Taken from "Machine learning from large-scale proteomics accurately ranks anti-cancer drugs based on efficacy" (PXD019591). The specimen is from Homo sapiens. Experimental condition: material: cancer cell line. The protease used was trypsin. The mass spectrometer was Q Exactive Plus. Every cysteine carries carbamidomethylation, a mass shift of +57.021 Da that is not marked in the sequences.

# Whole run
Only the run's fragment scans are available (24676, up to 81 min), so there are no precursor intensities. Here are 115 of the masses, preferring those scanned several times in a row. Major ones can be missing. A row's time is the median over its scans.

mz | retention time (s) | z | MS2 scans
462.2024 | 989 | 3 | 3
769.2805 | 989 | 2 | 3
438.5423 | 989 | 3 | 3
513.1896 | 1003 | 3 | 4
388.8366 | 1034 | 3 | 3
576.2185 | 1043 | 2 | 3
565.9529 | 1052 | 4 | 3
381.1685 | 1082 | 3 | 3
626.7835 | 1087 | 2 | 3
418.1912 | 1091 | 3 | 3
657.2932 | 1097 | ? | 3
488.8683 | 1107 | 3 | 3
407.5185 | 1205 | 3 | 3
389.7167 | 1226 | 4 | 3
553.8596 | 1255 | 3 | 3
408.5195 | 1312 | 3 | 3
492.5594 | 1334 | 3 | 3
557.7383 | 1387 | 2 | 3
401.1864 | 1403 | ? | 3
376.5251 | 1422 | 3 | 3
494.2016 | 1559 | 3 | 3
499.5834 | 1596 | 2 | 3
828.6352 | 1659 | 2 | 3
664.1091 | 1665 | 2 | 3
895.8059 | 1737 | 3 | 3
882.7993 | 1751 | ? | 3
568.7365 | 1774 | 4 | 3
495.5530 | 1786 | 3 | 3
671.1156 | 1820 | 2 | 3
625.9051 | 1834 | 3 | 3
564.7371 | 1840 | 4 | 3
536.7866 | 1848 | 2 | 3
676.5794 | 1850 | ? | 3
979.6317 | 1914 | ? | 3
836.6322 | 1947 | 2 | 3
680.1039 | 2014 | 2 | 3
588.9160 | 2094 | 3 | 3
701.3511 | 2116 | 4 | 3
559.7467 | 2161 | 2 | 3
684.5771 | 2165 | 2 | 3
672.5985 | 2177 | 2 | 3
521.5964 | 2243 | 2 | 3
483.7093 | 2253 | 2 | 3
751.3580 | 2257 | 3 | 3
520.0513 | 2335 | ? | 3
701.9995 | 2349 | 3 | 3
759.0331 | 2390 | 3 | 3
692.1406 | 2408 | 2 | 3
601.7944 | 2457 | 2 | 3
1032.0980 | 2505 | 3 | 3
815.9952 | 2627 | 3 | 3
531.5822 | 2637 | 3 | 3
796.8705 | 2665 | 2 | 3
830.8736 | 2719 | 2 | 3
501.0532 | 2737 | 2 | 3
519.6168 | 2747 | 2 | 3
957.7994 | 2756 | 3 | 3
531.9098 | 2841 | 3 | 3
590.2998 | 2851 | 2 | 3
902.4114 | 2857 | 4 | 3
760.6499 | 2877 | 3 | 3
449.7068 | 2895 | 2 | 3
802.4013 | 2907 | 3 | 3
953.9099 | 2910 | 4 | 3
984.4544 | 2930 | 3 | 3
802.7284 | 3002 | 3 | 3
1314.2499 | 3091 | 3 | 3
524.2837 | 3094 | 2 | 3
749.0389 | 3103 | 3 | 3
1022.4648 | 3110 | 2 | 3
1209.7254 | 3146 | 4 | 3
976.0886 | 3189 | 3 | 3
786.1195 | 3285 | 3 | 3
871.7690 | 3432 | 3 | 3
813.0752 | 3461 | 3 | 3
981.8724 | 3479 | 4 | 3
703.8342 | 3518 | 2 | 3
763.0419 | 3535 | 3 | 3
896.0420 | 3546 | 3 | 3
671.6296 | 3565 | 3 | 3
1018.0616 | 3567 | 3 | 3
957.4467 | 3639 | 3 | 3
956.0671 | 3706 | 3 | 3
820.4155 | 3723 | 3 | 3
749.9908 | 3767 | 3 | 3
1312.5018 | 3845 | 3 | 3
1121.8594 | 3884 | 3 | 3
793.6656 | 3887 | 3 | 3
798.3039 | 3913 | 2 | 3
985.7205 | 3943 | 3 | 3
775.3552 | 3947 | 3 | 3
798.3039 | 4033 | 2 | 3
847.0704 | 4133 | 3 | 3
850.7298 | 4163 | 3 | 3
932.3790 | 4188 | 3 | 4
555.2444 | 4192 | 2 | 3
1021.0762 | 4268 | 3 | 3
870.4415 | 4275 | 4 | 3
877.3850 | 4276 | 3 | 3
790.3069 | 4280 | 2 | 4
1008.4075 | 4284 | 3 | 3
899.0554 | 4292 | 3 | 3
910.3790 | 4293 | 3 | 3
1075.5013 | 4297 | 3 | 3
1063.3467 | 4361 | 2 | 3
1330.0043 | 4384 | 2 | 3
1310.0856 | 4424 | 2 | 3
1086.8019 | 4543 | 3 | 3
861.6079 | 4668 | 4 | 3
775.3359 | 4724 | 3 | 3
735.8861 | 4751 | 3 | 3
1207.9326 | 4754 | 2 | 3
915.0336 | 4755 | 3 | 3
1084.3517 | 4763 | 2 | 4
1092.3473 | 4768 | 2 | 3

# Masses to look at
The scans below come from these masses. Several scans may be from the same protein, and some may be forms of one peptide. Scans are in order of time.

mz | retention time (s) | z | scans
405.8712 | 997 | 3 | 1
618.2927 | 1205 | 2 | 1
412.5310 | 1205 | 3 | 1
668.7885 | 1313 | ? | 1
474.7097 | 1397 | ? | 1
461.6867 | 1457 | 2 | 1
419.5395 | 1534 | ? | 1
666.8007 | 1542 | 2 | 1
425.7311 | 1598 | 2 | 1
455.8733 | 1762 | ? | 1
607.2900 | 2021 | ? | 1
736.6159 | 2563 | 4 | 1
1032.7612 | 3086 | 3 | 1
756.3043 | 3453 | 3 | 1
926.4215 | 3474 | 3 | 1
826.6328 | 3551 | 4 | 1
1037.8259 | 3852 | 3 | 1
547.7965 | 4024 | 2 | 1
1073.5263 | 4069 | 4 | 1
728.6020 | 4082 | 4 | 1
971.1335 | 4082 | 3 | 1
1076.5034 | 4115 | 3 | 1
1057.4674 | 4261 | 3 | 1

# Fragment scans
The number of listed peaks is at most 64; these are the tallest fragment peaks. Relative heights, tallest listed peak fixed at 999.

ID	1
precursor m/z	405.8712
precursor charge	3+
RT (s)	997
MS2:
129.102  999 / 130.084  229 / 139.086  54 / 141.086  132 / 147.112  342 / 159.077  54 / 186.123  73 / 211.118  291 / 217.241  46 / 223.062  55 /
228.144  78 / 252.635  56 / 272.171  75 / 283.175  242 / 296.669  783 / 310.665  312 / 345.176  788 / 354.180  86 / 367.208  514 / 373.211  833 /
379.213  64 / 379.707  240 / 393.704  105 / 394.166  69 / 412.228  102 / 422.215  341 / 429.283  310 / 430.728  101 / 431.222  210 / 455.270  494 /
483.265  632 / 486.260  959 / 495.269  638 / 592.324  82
Candidate: ARPSAHS[+79.9663]PGKK
ID confidence: 99%
From: Trinucleotide repeat-containing gene 18 protein (TNRC18, O15417)
Annotated peaks:
mz,ion
129.102,y1-H2O
130.084,y1-NH3
147.112,y1
159.077,internal SA
186.123,internal GK
211.118,b2-NH3
228.144,b2
283.175,internal PGK
310.665,b6^2+
345.176,b7-H3PO4^2+
373.211,p-H3PO4^3+
393.704,b8-H3PO4^2+
394.166,b7^2+
412.228,b4
422.215,b9-H3PO4^2+
429.283,y4
455.270,a5
483.265,b5
486.260,b10-H3PO4^2+

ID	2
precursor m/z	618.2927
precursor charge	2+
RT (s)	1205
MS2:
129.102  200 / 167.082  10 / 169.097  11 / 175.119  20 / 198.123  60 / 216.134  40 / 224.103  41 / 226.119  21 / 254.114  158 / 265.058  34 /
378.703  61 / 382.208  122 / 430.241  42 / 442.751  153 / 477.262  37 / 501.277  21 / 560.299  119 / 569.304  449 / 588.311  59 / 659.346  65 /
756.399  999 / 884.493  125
Candidate: S[+79.9663]PSKPASAPASR
ID confidence: 85%
Could also be: SPS[+79.9663]KPASAPASR 10%
Too few site-determining ions to place the modification firmly.
From: Microtubule-associated protein 4 (MAP4, P27816)
Annotated peaks (best match):
mz,ion
167.082,b2-H3PO4
169.097,internal PA
175.119,y1
198.123,internal SK-H2O
216.134,internal SK
254.114,b3-H3PO4
265.058,b2
378.703,y8^2+
382.208,b4-H3PO4
430.241,y4
442.751,y9^2+
477.262,y10-H2O^2+
501.277,y5
569.304,p-H3PO4^2+
588.311,y6
659.346,y7
756.399,y8
884.493,y9

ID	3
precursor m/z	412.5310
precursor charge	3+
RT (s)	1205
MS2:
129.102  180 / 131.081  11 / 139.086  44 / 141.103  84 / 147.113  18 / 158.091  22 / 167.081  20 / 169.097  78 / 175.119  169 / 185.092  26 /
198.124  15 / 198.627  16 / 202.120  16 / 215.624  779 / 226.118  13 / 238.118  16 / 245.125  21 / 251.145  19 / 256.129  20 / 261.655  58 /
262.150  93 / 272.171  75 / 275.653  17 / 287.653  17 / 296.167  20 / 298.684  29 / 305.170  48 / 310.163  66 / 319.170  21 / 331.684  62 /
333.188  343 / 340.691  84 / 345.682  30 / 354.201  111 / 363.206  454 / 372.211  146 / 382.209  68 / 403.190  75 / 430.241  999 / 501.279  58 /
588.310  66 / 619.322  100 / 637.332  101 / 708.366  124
Same neutral mass as scan 2, at another charge and at about the same time. The peaks in common include that scan's y1, y4, y5 and y6.
Candidate: S[+79.9663]PSKPASAPASR
ID confidence: 50%
Could also be: SPS[+79.9663]KPASAPASR 45%
Too few site-determining ions to place the modification firmly.
From: Microtubule-associated protein 4 (MAP4, P27816)
Annotated peaks (best match):
mz,ion
141.103,internal PA-CO
158.091,y1-NH3
167.081,b2-H3PO4
169.097,internal PA
175.119,y1
185.092,internal PS
215.624,y4^2+
238.118,internal PAS-H2O
245.125,y2-NH3
251.145,y5^2+
256.129,internal PAS
262.150,y2
275.653,b6-H3PO4^2+
319.170,b7-H3PO4^2+
333.188,y3
382.209,b4-H3PO4
430.241,y4
501.279,y5
588.310,y6
637.332,b7-H3PO4
708.366,b8-H3PO4

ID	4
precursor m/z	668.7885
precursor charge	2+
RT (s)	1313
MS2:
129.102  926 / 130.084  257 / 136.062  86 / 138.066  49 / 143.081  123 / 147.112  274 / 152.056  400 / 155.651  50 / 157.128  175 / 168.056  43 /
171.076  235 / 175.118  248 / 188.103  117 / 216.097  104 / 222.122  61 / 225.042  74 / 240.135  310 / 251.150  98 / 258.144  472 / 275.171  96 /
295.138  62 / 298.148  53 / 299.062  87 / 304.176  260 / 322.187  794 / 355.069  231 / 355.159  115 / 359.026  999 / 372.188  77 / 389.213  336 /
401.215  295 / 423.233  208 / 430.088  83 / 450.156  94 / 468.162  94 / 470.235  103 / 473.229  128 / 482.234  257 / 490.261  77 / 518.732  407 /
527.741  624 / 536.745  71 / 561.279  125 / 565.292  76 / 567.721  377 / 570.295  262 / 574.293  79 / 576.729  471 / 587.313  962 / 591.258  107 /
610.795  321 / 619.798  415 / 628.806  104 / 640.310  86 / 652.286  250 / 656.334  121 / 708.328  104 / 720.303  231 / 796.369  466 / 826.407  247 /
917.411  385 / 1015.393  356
Candidate: ALHTCS[+79.9663]PTNQK
ID confidence: 99%
From: Isoform 2 of Potassium voltage-gated channel subfamily KQT member 5 (KCNQ5, Q9NR82-2)
Annotated peaks:
mz,ion
129.102,y1-H2O
130.084,y1-NH3
147.112,y1
188.103,internal TN-CO
216.097,internal TN
251.150,internal LH
258.144,y2-NH3
275.171,y2
304.176,b3-H2O
322.187,b3
372.188,y3-NH3
389.213,y3
423.233,b4
473.229,y4-NH3
490.261,y4
527.741,y9-H3PO4^2+
567.721,y9-H2O^2+
576.729,y9^2+
587.313,y5
619.798,p-H3PO4^2+
652.286,b6-H3PO4
656.334,y6-H3PO4
917.411,y8-H3PO4
1015.393,y8

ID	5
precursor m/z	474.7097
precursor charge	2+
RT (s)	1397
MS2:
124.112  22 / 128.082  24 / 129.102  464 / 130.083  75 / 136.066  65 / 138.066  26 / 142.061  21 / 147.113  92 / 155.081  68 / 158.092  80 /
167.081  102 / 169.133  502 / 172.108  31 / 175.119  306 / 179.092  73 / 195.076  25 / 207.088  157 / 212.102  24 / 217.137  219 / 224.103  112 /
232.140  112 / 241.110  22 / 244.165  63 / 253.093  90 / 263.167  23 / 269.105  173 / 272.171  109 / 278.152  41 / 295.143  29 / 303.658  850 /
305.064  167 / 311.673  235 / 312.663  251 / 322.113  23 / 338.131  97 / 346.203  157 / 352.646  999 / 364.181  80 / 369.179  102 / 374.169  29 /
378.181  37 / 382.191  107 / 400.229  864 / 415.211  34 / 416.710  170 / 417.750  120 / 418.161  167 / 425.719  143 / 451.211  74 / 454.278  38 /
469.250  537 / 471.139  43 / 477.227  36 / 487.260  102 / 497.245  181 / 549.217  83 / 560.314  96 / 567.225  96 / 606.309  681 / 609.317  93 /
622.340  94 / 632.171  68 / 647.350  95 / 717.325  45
Candidate: LMHS[+79.9663]PAGR
ID confidence: 99%
From: Regulator of G-protein signaling 19 (RGS19, P49795)
Annotated peaks:
mz,ion
158.092,y1-NH3
175.119,y1
217.137,a2
232.140,y2
241.110,internal MH-CO
269.105,internal MH
303.658,y6-H3PO4^2+
305.064,internal HS[+79.9663]
352.646,y6^2+
364.181,b3-H2O
369.179,y7-H3PO4^2+
382.191,b3
400.229,y4
418.161,y7^2+
425.719,p-H3PO4^2+
451.211,b4-H3PO4
469.250,y5-H3PO4
549.217,y5-H2O
567.225,y5
606.309,y6-H3PO4

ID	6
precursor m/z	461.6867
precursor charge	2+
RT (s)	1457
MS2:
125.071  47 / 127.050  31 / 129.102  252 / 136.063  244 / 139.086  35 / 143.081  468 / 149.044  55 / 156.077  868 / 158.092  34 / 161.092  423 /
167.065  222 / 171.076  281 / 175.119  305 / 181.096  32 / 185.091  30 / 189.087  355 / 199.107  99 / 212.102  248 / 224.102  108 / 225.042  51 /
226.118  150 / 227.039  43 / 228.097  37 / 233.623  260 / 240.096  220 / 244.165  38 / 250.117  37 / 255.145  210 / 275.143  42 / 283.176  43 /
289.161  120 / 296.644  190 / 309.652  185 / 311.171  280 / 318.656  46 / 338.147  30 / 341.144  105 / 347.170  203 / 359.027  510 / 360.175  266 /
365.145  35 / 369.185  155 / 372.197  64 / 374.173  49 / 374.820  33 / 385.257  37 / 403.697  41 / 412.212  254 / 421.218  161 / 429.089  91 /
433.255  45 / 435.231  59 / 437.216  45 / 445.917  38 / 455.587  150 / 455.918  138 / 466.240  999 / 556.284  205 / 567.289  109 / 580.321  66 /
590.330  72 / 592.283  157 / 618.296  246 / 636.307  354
Candidate: STS[+79.9663]TPNVH
ID confidence: 75%
Could also be: STST[+79.9663]PNVH 20%
Too few site-determining ions to place the modification firmly.
From: RAF proto-oncogene serine/threonine-protein kinase (RAF1, P04049) (or a close relative)
Annotated peaks (best match):
mz,ion
156.077,y1
161.092,a2
171.076,b2-H2O
189.087,b2
233.623,y4^2+
255.145,y2
275.143,y5-H2O^2+
311.171,internal PNV
318.656,y6-H3PO4^2+
369.185,y3
466.240,y4
567.289,y5
636.307,y6-H3PO4

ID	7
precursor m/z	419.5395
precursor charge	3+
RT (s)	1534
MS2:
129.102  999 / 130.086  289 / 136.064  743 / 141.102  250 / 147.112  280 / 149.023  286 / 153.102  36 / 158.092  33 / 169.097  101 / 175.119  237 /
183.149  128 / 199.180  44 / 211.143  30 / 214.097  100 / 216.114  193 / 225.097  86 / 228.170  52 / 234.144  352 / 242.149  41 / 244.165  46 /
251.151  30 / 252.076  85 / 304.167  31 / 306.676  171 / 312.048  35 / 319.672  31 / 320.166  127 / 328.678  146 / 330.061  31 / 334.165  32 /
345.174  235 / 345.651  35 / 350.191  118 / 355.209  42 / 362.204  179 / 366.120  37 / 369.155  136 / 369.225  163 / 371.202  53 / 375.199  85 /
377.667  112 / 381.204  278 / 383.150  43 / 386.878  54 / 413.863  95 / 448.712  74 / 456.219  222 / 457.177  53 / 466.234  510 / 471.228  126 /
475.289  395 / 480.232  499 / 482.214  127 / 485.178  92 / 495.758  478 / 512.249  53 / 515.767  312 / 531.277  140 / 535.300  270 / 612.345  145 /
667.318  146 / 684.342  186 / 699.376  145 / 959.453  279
Candidate: KVS[+79.9663]YSHIQSK
ID confidence: 99%
From: Microtubule-associated protein 4 (MAP4, P27816)
Annotated peaks:
mz,ion
129.102,y1-H2O
130.086,y1-NH3
147.112,y1
211.143,b2-NH3
228.170,b2
234.144,y2
306.676,y5^2+
345.174,y3-NH3
350.191,y6^2+
362.204,y3
383.150,b6-NH3^2+
386.878,p-H3PO4^3+
413.863,p-NH3^3+
466.234,y8-H3PO4^2+
475.289,y4
515.767,y9-H3PO4^2+
612.345,y5
684.342,b6-H3PO4
699.376,y6

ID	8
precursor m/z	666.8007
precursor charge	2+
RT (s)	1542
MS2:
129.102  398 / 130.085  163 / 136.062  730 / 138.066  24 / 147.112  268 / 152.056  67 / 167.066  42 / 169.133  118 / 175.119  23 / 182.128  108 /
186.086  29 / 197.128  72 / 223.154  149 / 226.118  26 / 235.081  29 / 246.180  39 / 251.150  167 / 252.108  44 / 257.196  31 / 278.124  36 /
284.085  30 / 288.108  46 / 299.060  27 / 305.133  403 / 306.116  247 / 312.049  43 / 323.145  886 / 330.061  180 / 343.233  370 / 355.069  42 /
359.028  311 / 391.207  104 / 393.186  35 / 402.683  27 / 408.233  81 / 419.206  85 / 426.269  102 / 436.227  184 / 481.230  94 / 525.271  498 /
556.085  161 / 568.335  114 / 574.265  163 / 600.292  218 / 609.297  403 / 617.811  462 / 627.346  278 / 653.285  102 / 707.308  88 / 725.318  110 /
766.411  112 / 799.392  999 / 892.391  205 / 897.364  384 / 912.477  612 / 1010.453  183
Candidate: ANHLGDSGGT[+79.9663]PVK
ID confidence: 90%
Could also be: ANHLGDS[+79.9663]GGTPVK 10%
Too few site-determining ions to place the modification firmly.
From: TBC1 domain family member 1 (TBC1D1, Q86TI0)
Annotated peaks (best match):
mz,ion
129.102,y1-H2O
130.085,y1-NH3
147.112,y1
169.133,internal PV-CO
186.086,b2
197.128,internal PV
223.154,internal HL-CO
246.180,y2
251.150,internal HL
252.108,internal NH
305.133,b3-H2O
306.116,b3-NH3
323.145,b3
343.233,y3
408.233,a4
419.206,b4-NH3
426.269,y4-H3PO4
436.227,b4
525.271,y11-H3PO4^2+
574.265,y11^2+
617.811,p-H3PO4^2+
627.346,y7-H3PO4
707.308,y7-H2O
725.318,y7
799.392,y9-H3PO4
892.391,b10-H3PO4
897.364,y9
912.477,y10-H3PO4
1010.453,y10

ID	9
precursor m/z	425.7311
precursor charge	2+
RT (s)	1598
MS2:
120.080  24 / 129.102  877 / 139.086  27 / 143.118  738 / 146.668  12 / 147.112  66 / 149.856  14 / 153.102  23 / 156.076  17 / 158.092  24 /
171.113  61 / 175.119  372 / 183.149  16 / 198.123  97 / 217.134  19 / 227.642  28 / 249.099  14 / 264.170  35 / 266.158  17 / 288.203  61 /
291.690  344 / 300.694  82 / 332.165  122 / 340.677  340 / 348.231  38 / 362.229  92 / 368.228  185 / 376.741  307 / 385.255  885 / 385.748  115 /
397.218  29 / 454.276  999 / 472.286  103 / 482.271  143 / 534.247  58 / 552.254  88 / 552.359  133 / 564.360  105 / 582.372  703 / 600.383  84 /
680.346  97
Candidate: GIKS[+79.9663]PIR
ID confidence: 99%
From: SMC5-SMC6 complex localization factor protein 2 (SLF2, Q8IX21)
Annotated peaks:
mz,ion
143.118,a2
153.102,b2-H2O
158.092,y1-NH3
171.113,b2
175.119,y1
227.642,y4-H3PO4^2+
288.203,y2
291.690,y5-H3PO4^2+
332.165,y5-NH3^2+
340.677,y5^2+
348.231,y6-H3PO4^2+
368.228,b4-H3PO4
376.741,p-H3PO4^2+
385.255,y3
397.218,y6^2+
454.276,y4-H3PO4
534.247,y4-H2O
552.254,y4
582.372,y5-H3PO4
680.346,y5

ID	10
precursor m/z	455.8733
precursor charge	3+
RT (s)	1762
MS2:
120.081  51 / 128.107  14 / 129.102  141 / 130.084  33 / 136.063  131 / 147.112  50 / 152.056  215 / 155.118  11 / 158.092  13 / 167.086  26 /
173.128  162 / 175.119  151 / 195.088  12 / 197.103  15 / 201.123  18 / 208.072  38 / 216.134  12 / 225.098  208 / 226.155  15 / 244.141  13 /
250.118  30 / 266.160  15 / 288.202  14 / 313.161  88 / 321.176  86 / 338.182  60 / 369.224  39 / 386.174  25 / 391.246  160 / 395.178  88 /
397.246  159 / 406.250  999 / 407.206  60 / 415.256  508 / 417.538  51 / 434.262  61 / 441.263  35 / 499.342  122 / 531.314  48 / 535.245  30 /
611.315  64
Candidate: SHISDQS[+79.9663]PLSSK
ID confidence: 90%
Could also be: SHIS[+79.9663]DQSPLSSK 5%
Too few site-determining ions to place the modification firmly.
From: Lamina-associated polypeptide 2, isoform alpha (TMPO, P42166)
Annotated peaks (best match):
mz,ion
129.102,y1-H2O
130.084,y1-NH3
147.112,y1
197.103,a2
216.134,y2-H2O
225.098,b2
266.160,y5^2+
321.176,y3
338.182,b3
407.206,b4-H2O
434.262,y4
531.314,y5

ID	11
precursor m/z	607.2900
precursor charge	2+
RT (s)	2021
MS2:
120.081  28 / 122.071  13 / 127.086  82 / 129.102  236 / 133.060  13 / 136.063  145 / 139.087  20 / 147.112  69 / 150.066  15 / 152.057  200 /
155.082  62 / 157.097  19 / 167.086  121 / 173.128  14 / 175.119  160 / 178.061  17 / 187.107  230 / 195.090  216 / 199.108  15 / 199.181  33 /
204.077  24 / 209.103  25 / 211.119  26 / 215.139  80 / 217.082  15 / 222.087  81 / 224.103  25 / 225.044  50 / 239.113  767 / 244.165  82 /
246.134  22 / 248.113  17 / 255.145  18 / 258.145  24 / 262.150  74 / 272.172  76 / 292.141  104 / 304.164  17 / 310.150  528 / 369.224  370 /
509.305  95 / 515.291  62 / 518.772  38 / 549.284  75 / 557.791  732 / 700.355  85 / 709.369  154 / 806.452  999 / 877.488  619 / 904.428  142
Candidate: THAPSALS[+79.9663]PPR
ID confidence: 80%
Could also be: THAPS[+79.9663]ALSPPR 20%
Too few site-determining ions to place the modification firmly.
From: Trinucleotide repeat-containing gene 18 protein (TNRC18, O15417)
Annotated peaks (best match):
mz,ion
175.119,y1
209.103,internal HA
211.119,a2
239.113,b2
255.145,y2-NH3
272.172,y2
292.141,b3-H2O
310.150,b3
369.224,y3
806.452,y8-H3PO4
877.488,y9-H3PO4
904.428,y8

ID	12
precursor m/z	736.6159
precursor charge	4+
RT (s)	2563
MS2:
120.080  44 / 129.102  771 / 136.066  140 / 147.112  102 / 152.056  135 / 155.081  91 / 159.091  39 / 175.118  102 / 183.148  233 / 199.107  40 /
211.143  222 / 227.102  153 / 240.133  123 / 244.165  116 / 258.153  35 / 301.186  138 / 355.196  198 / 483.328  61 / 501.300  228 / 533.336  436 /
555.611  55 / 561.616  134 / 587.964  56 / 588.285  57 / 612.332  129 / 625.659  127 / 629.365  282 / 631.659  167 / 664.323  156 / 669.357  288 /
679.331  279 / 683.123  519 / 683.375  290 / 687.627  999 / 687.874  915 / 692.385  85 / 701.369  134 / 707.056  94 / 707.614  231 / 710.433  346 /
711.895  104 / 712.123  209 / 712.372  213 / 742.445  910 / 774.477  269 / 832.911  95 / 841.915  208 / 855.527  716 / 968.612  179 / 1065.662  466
Candidate: TRTSS[+79.9663]S[+79.9663]ETEEKKPEKPLILQSLGPK
ID confidence: 10%
Could also be: TRTS[+79.9663]S[+79.9663]SETEEKKPEKPLILQSLGPK 10%; TRTS[+79.9663]SS[+79.9663]ETEEKKPEKPLILQSLGPK 10%; T[+79.9663]RTSSS[+79.9663]ETEEKKPEKPLILQSLGPK 10%
Too few site-determining ions to place the modification firmly.
From: CD2-associated protein (CD2AP, Q9Y5K6), if the peptide is right
Annotated peaks (best match):
mz,ion
129.102,y1-H2O
147.112,y1
244.165,y2
258.153,b2
301.186,y3
355.196,internal KPE
501.300,y5
533.336,y10^2+
612.332,y6-NH3
629.365,y6
710.433,y13^2+
712.123,p-H3PO4^4+
712.372,p-H3PO4^4+ iso1
742.445,y7
774.477,y14^2+
855.527,y8
968.612,y9
1065.662,y10

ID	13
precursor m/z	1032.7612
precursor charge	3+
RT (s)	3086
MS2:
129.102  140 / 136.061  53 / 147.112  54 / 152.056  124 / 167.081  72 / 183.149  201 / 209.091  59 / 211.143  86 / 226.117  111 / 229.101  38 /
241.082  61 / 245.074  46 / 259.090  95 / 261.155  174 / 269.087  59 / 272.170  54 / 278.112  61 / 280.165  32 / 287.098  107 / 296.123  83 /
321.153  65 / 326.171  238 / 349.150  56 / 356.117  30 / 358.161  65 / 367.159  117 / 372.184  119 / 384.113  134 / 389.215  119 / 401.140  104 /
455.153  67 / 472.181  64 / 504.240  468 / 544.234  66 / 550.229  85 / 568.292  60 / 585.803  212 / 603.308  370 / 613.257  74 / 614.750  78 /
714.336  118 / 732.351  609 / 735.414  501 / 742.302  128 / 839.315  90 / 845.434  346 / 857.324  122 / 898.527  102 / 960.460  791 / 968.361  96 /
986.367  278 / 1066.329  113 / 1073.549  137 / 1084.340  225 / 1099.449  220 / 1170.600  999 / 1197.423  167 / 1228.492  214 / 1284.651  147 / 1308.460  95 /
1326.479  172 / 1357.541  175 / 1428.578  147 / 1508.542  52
Candidate: unidentified

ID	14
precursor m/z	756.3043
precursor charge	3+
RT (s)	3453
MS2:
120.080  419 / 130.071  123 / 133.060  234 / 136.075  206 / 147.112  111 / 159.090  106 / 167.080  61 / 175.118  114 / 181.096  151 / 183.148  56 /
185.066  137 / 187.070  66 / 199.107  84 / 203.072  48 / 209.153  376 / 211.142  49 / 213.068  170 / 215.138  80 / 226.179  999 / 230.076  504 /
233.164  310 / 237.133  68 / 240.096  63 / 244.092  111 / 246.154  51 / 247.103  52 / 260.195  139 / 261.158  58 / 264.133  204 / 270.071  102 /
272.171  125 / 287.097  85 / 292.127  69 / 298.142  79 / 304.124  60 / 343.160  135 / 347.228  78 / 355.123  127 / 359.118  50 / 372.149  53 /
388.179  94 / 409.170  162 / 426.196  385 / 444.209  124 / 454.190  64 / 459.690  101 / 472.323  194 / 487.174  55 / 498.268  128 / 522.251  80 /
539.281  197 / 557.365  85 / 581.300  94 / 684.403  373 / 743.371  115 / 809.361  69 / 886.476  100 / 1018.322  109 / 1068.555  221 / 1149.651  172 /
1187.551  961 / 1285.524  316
Candidate: unassigned

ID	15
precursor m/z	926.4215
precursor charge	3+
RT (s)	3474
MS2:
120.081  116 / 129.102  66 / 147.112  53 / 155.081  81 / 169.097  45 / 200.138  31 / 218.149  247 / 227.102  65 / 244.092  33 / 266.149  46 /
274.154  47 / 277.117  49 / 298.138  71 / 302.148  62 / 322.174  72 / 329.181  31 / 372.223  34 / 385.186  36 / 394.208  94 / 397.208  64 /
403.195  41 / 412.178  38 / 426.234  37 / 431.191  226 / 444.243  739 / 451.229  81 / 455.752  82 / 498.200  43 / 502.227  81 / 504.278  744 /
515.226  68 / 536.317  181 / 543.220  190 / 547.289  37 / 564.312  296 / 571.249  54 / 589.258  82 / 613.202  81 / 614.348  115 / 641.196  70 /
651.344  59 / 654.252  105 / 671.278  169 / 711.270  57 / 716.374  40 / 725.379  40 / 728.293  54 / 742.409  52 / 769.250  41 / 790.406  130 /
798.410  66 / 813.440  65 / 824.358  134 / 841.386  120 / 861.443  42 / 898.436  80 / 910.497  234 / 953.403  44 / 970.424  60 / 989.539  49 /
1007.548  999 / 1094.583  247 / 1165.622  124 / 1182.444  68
Candidate: MDS[+79.9663]NIQGIENPGFEASPPAQGIPEAK
ID confidence: 99%
From: V-type immunoglobulin domain-containing suppressor of T-cell activation (VSIR, Q9H7M9)
Annotated peaks:
mz,ion
120.081,immonium F
129.102,y1-H2O
147.112,y1
155.081,internal PG
169.097,internal PA
200.138,y2-H2O
218.149,y2
227.102,internal PE
244.092,internal EN
266.149,internal PPA
277.117,internal FE
298.138,internal PEA
302.148,internal PGF
329.181,y3-H2O
394.208,internal PPAQ
397.208,internal GIPE
426.234,y4-H2O
431.191,internal PGFE
444.243,y4
451.229,internal PPAQG
455.752,y9^2+
502.227,internal PGFEA
504.278,y10^2+
543.220,b5-H3PO4
564.312,internal PPAQGI
589.258,internal PGFEAS
613.202,a5
614.348,y6
641.196,b5
671.278,b6-H3PO4
725.379,y7-NH3
728.293,b7-H3PO4
742.409,y7
769.250,b6
798.410,y16^2+
813.440,y8
841.386,b8-H3PO4
910.497,y9
970.424,b9-H3PO4
989.539,y10-H2O
1007.548,y10
1094.583,y11
1165.622,y12
1182.444,b10

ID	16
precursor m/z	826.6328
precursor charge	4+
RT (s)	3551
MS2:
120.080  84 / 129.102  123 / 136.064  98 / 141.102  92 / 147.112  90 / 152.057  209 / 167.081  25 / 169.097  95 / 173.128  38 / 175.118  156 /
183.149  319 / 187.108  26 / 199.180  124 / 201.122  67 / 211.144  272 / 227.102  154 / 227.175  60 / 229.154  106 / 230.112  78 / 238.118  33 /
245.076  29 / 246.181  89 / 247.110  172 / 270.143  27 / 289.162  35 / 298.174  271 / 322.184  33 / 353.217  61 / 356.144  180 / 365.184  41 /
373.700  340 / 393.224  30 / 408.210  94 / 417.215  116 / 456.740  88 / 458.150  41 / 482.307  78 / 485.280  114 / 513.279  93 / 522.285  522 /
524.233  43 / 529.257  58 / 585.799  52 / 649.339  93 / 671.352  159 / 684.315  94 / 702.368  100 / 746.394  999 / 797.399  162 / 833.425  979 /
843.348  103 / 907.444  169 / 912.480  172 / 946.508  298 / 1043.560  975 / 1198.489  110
Candidate: LLGS[+79.9663]SEDLSSDSESHLPEEPAPLSPQQAFR
ID confidence: 35%
Could also be: LLGSS[+79.9663]EDLSSDSESHLPEEPAPLSPQQAFR 20%; LLGSSEDLSSDS[+79.9663]ESHLPEEPAPLSPQQAFR 10%; LLGSSEDLSSDSES[+79.9663]HLPEEPAPLSPQQAFR 10%
Too few site-determining ions to place the modification firmly.
From: TBC1 domain family member 1 (TBC1D1, Q86TI0), if the peptide is right
Annotated peaks (best match):
mz,ion
120.080,immonium F
141.102,internal PA-CO
169.097,internal PA
173.128,internal LS-CO
175.118,y1
183.149,internal LP-CO
199.180,a2
201.122,internal LS
211.144,internal LP
227.102,internal PE
227.175,b2
245.076,internal ED
298.174,internal PLS
322.184,y2
353.217,b4-H3PO4
356.144,internal PEE
365.184,y6-NH3^2+
373.700,y6^2+
393.224,y3
408.210,y7-H2O^2+
417.215,y7^2+
513.279,y9-H2O^2+
522.285,y9^2+
524.233,internal PEEPA
649.339,y5
684.315,b7-H3PO4
746.394,y6
797.399,b8-H3PO4
833.425,y7
946.508,y8
1043.560,y9

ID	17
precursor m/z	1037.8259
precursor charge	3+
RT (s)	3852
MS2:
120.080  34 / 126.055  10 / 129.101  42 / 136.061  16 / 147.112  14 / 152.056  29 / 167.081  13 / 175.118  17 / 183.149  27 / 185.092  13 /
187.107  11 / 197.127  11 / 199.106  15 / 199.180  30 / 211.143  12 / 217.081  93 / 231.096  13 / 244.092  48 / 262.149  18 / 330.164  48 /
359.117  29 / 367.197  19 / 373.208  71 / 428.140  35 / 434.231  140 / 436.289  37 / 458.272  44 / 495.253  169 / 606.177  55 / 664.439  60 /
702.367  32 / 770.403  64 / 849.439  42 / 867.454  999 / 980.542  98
Candidate: SELPDS[+79.9663]PEPVTEINEDSVLIPPTAQPEK
ID confidence: 65%
Could also be: SELPDSPEPVTEINEDS[+79.9663]VLIPPTAQPEK 15%; SELPDSPEPVT[+79.9663]EINEDSVLIPPTAQPEK 5%
Too few site-determining ions to place the modification firmly.
From: Partner and localizer of BRCA2 (PALB2, Q86YC2)
Annotated peaks (best match):
mz,ion
129.101,y1-H2O
147.112,y1
183.149,internal LP-CO
187.107,y3^2+
197.127,internal PV
199.106,internal PT
211.143,internal LP
217.081,b2
231.096,internal TE
244.092,internal NE
330.164,b3
359.117,internal NED
367.197,internal PPTA
373.208,y3
434.231,y8^2+
495.253,internal PPTAQ
606.177,internal PDS[+79.9663]PE
770.403,y7
849.439,y8-H2O
867.454,y8
980.542,y9

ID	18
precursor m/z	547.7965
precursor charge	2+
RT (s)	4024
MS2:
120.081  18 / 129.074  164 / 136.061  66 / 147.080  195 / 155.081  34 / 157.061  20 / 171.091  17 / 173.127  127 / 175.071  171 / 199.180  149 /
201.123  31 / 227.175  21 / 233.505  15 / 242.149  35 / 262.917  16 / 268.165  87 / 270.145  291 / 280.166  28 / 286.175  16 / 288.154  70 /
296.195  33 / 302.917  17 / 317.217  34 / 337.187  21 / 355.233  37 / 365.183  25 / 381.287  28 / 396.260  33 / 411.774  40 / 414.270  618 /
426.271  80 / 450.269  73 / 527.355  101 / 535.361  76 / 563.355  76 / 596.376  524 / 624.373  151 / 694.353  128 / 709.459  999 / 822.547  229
Candidate: LSSLIIGPS[+79.9663]K
ID confidence: 90%
From: La-related protein 4B (LARP4B, Q92615)
Annotated peaks:
mz,ion
155.081,internal GP
157.061,internal SS-H2O
173.127,a2
175.071,internal SS
199.180,internal LI-CO
201.123,b2
227.175,internal LI
242.149,y5-H3PO4^2+
268.165,internal IGP
270.145,b3-H2O
288.154,b3
355.233,y7-H3PO4^2+
596.376,y6-H3PO4
694.353,y6
709.459,y7-H3PO4

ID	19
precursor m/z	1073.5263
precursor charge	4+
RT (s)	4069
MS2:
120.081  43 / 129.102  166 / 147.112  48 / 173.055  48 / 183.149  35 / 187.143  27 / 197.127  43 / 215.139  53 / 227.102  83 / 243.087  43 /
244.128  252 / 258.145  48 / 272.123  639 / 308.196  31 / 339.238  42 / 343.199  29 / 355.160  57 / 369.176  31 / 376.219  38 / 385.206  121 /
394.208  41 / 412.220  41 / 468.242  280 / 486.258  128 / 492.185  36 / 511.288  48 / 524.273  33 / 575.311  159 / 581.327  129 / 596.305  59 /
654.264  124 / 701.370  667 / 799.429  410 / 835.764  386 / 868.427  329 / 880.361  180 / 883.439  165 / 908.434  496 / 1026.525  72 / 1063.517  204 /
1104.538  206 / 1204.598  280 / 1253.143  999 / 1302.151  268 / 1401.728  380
Candidate: DGVLTLANNVT[+79.9663]PAKDVPPLSETEAT[+79.9663]PVPIKDMEIAQTQK
ID confidence: 45%
Could also be: DGVLTLANNVT[+79.9663]PAKDVPPLS[+79.9663]ETEATPVPIKDMEIAQTQK 25%; DGVLTLANNVT[+79.9663]PAKDVPPLSET[+79.9663]EATPVPIKDMEIAQTQK 15%
Too few site-determining ions to place the modification firmly.
From: Microtubule-associated protein 4 (MAP4, P27816)
Annotated peaks (best match):
mz,ion
129.102,y1-H2O
147.112,y1
173.055,b2
187.143,internal LT-CO
197.127,internal VP
215.139,internal LT
244.128,a3
258.145,y2-NH3
272.123,b3
308.196,internal PPL
339.238,internal PIK
343.199,internal KDV
376.219,y3
385.206,b4
412.220,internal PAKD
468.242,b5-H2O
486.258,b5
492.185,internal NVT[+79.9663]P
511.288,internal PAKDV
524.273,internal PPLSE
575.311,y5
581.327,b6-H2O
596.305,y10^2+
701.370,y12^2+
799.429,y14^2+
868.427,y23^3+
1063.517,y9
1253.143,y23-H3PO4^2+
1302.151,y23^2+
1401.728,y12

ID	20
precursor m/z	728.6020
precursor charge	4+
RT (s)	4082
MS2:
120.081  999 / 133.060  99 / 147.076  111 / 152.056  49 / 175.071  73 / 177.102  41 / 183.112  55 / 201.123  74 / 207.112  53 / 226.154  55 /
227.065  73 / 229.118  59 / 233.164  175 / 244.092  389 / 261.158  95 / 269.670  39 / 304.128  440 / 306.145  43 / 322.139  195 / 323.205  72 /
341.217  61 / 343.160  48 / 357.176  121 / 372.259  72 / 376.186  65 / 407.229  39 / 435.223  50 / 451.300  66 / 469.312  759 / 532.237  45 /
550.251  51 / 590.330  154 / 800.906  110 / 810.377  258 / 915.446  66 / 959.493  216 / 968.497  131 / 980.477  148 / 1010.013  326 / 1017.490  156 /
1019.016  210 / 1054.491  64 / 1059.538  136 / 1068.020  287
Candidate: SSFLDQVTGFLGEHGQLDGLSSS[+79.9663]PPKK
ID confidence: 70%
Could also be: SSFLDQVTGFLGEHGQLDGLS[+79.9663]SSPPKK 10%; SSFLDQVTGFLGEHGQLDGLSS[+79.9663]SPPKK 10%
Too few site-determining ions to place the modification firmly.
From: UBX domain-containing protein 7 (UBXN7, O94888)
Annotated peaks (best match):
mz,ion
120.081,immonium F
147.076,a2
175.071,b2
183.112,internal VT-H2O
201.123,internal VT
226.154,internal PK
229.118,internal LD
233.164,internal FL-CO
244.092,internal DQ
261.158,internal FL
269.670,y5-H3PO4^2+
304.128,b3-H2O
306.145,internal TGF
322.139,b3
323.205,internal PPK
343.160,internal DQV
357.176,internal LDQ
372.259,y3
376.186,internal FLD
407.229,a4
435.223,b4
451.300,y4-H2O
469.312,y4
532.237,b5-H2O
550.251,b5
810.377,y7
915.446,y17^2+
968.497,y19-H3PO4^2+
980.477,y9
1017.490,y19^2+
1019.016,y20-H3PO4^2+
1068.020,y20^2+

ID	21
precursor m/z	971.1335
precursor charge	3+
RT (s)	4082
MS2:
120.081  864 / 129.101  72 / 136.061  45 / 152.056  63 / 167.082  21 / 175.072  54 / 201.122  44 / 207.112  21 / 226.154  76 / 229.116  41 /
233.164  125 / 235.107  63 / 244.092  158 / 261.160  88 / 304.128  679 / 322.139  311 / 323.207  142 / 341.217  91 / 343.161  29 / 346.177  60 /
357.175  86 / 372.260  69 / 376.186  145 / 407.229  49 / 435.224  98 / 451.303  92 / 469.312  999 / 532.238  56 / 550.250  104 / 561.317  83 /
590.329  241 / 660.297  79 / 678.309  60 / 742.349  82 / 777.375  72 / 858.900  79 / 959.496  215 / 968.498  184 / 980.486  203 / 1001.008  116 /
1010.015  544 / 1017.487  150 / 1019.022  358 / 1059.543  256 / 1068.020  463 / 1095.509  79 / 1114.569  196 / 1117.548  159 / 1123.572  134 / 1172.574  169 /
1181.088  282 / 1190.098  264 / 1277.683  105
Candidate: SSFLDQVTGFLGEHGQLDGLSSS[+79.9663]PPKK
ID confidence: 65%
Could also be: SSFLDQVTGFLGEHGQLDGLS[+79.9663]SSPPKK 15%; SSFLDQVTGFLGEHGQLDGLSS[+79.9663]SPPKK 10%
Too few site-determining ions to place the modification firmly.
From: UBX domain-containing protein 7 (UBXN7, O94888)
Annotated peaks (best match):
mz,ion
120.081,immonium F
129.101,y1-H2O
175.072,b2
201.122,internal VT
207.112,internal SF-CO
226.154,internal PK
229.116,internal LD
233.164,internal FL-CO
235.107,internal SF
244.092,internal DQ
261.160,internal FL
304.128,b3-H2O
322.139,b3
323.207,internal PPK
343.161,internal DQV
357.175,internal LDQ
372.260,y3
376.186,internal FLD
407.229,a4
435.224,b4
451.303,y4-H2O
469.312,y4
532.238,b5-H2O
550.250,b5
660.297,b6-H2O
678.309,b6
777.375,b7
858.900,y16^2+
968.498,y19-H3PO4^2+
980.486,y9
1017.487,y19^2+
1019.022,y20-H3PO4^2+
1068.020,y20^2+
1095.509,y10
1117.548,y21^2+
1172.574,y22-H2O^2+
1190.098,y23-H3PO4^2+

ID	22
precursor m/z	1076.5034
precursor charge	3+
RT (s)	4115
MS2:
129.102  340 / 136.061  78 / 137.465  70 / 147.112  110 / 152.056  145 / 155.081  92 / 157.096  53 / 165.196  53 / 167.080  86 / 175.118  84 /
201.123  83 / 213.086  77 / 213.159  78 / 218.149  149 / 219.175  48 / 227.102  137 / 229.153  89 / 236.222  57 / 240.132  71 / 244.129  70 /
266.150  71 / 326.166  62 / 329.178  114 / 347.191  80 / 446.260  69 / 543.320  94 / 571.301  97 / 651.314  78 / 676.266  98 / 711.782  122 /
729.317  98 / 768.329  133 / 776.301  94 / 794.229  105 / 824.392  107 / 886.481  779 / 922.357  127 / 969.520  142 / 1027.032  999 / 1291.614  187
Candidate: VDS[+79.9663]PGRTEPCTAALDLGVQLT[+79.9663]PETLVEAK
ID confidence: 80%
Could also be: VDSPGRT[+79.9663]EPCTAALDLGVQLT[+79.9663]PETLVEAK 5%
Too few site-determining ions to place the modification firmly.
From: Trinucleotide repeat-containing gene 18 protein (TNRC18, O15417)
Annotated peaks (best match):
mz,ion
129.102,y1-H2O
147.112,y1
155.081,internal PG
157.096,internal GV
201.123,y2-NH3
213.159,internal LV
218.149,y2
227.102,internal EP
244.129,internal TAA
329.178,y3-H2O
347.191,y3
446.260,y4
676.266,b12^2+
711.782,b13^2+
768.329,b14^2+
776.301,b7-NH3
824.392,b8-H3PO4
886.481,y8
922.357,b8
969.520,y9-H3PO4
1291.614,y11-NH3

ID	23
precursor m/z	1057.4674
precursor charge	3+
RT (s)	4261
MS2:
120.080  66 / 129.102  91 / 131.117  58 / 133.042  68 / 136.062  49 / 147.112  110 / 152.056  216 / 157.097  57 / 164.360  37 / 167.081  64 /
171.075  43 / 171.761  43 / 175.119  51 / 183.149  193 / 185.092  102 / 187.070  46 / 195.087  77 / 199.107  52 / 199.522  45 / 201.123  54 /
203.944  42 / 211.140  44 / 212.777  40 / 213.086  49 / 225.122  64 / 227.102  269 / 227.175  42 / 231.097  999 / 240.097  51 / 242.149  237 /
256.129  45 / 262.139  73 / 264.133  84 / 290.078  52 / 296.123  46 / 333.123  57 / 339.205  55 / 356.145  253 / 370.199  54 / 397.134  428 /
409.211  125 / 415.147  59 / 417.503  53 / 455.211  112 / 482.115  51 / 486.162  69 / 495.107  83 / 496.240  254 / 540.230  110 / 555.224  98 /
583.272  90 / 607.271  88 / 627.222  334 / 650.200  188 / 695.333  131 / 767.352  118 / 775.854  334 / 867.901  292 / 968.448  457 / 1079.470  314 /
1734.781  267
Candidate: LQPLPS[+79.9663]CEVCATPSPEEVQSWAQSFDK
ID confidence: 50%
Could also be: LQPLPSCEVCAT[+79.9663]PSPEEVQSWAQSFDK 40%
Too few site-determining ions to place the modification firmly.
From: Regulator of G-protein signaling 19 (RGS19, P49795)
Annotated peaks (best match):
mz,ion
120.080,immonium F
129.102,y1-H2O
133.042,immonium C(cam)
147.112,y1
225.122,b2-NH3
242.149,b2
262.139,y2
333.123,internal CAT
339.205,b3
356.145,internal PEE
409.211,y3
455.211,internal PEEV
496.240,y4
540.230,internal PSPEE
583.272,internal PEEVQ
607.271,y5-NH3
695.333,y6
767.352,y13-NH3^2+
775.854,y13^2+
867.901,y15^2+
968.448,y8
1079.470,y9-NH3
1734.781,y15

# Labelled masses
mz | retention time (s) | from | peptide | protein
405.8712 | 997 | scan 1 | ARPSAHS[+79.9663]PGKK | TNRC18
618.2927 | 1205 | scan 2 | S[+79.9663]PSKPASAPASR (site uncertain) | MAP4
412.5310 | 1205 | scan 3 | S[+79.9663]PSKPASAPASR (site uncertain) | MAP4
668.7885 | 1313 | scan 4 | ALHTCS[+79.9663]PTNQK | KCNQ5
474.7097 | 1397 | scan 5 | LMHS[+79.9663]PAGR | RGS19
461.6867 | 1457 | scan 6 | STS[+79.9663]TPNVH (site uncertain) | RAF1 (or a close relative)
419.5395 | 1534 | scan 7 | KVS[+79.9663]YSHIQSK | MAP4
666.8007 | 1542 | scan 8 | ANHLGDSGGT[+79.9663]PVK (site uncertain) | TBC1D1
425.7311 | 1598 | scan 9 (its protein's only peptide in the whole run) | GIKS[+79.9663]PIR | SLF2 (rests on one peptide)
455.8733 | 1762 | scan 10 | SHISDQS[+79.9663]PLSSK (site uncertain) | TMPO
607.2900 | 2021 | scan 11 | THAPSALS[+79.9663]PPR (site uncertain) | TNRC18
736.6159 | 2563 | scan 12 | TRTSS[+79.9663]S[+79.9663]ETEEKKPEKPLILQSLGPK (only a guess) | CD2AP, if the peptide is right
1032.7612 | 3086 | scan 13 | not assigned | -
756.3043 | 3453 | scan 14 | not assigned | -
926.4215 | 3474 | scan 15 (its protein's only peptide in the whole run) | MDS[+79.9663]NIQGIENPGFEASPPAQGIPEAK | VSIR (rests on one peptide)
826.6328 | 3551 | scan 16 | LLGS[+79.9663]SEDLSSDSESHLPEEPAPLSPQQAFR (only a guess) | TBC1D1, if the peptide is right
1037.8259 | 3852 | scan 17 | SELPDS[+79.9663]PEPVTEINEDSVLIPPTAQPEK (site uncertain) | PALB2
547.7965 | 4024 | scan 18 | LSSLIIGPS[+79.9663]K | LARP4B
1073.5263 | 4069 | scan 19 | DGVLTLANNVT[+79.9663]PAKDVPPLSETEAT[+79.9663]PVPIKDMEIAQTQK (site uncertain) | MAP4
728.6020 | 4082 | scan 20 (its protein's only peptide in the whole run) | SSFLDQVTGFLGEHGQLDGLSSS[+79.9663]PPKK (site uncertain) | UBXN7 (rests on one peptide)
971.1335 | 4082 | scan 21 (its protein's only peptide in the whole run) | SSFLDQVTGFLGEHGQLDGLSSS[+79.9663]PPKK (site uncertain) | UBXN7 (rests on one peptide)
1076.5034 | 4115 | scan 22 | VDS[+79.9663]PGRTEPCTAALDLGVQLT[+79.9663]PETLVEAK (site uncertain) | TNRC18
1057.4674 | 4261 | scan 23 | LQPLPS[+79.9663]CEVCATPSPEEVQSWAQSFDK (site uncertain) | RGS19

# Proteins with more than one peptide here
- Scans 1, 11 and 22: 3 peptides of Trinucleotide repeat-containing gene 18 protein (TNRC18, O15417). These scans cover residues 1230-1258, 1533-1543 and 2710-2720 of its 2968 residues.
- Scans 2, 3, 7 and 19: 3 peptides of Microtubule-associated protein 4 (MAP4, P27816). These scans cover residues 561-599, 787-798 and 998-1007 of its 1152 residues.
- Scans 5 and 23: 2 peptides of Regulator of G-protein signaling 19 (RGS19, P49795). These scans cover residues 67-101 of its 217 residues.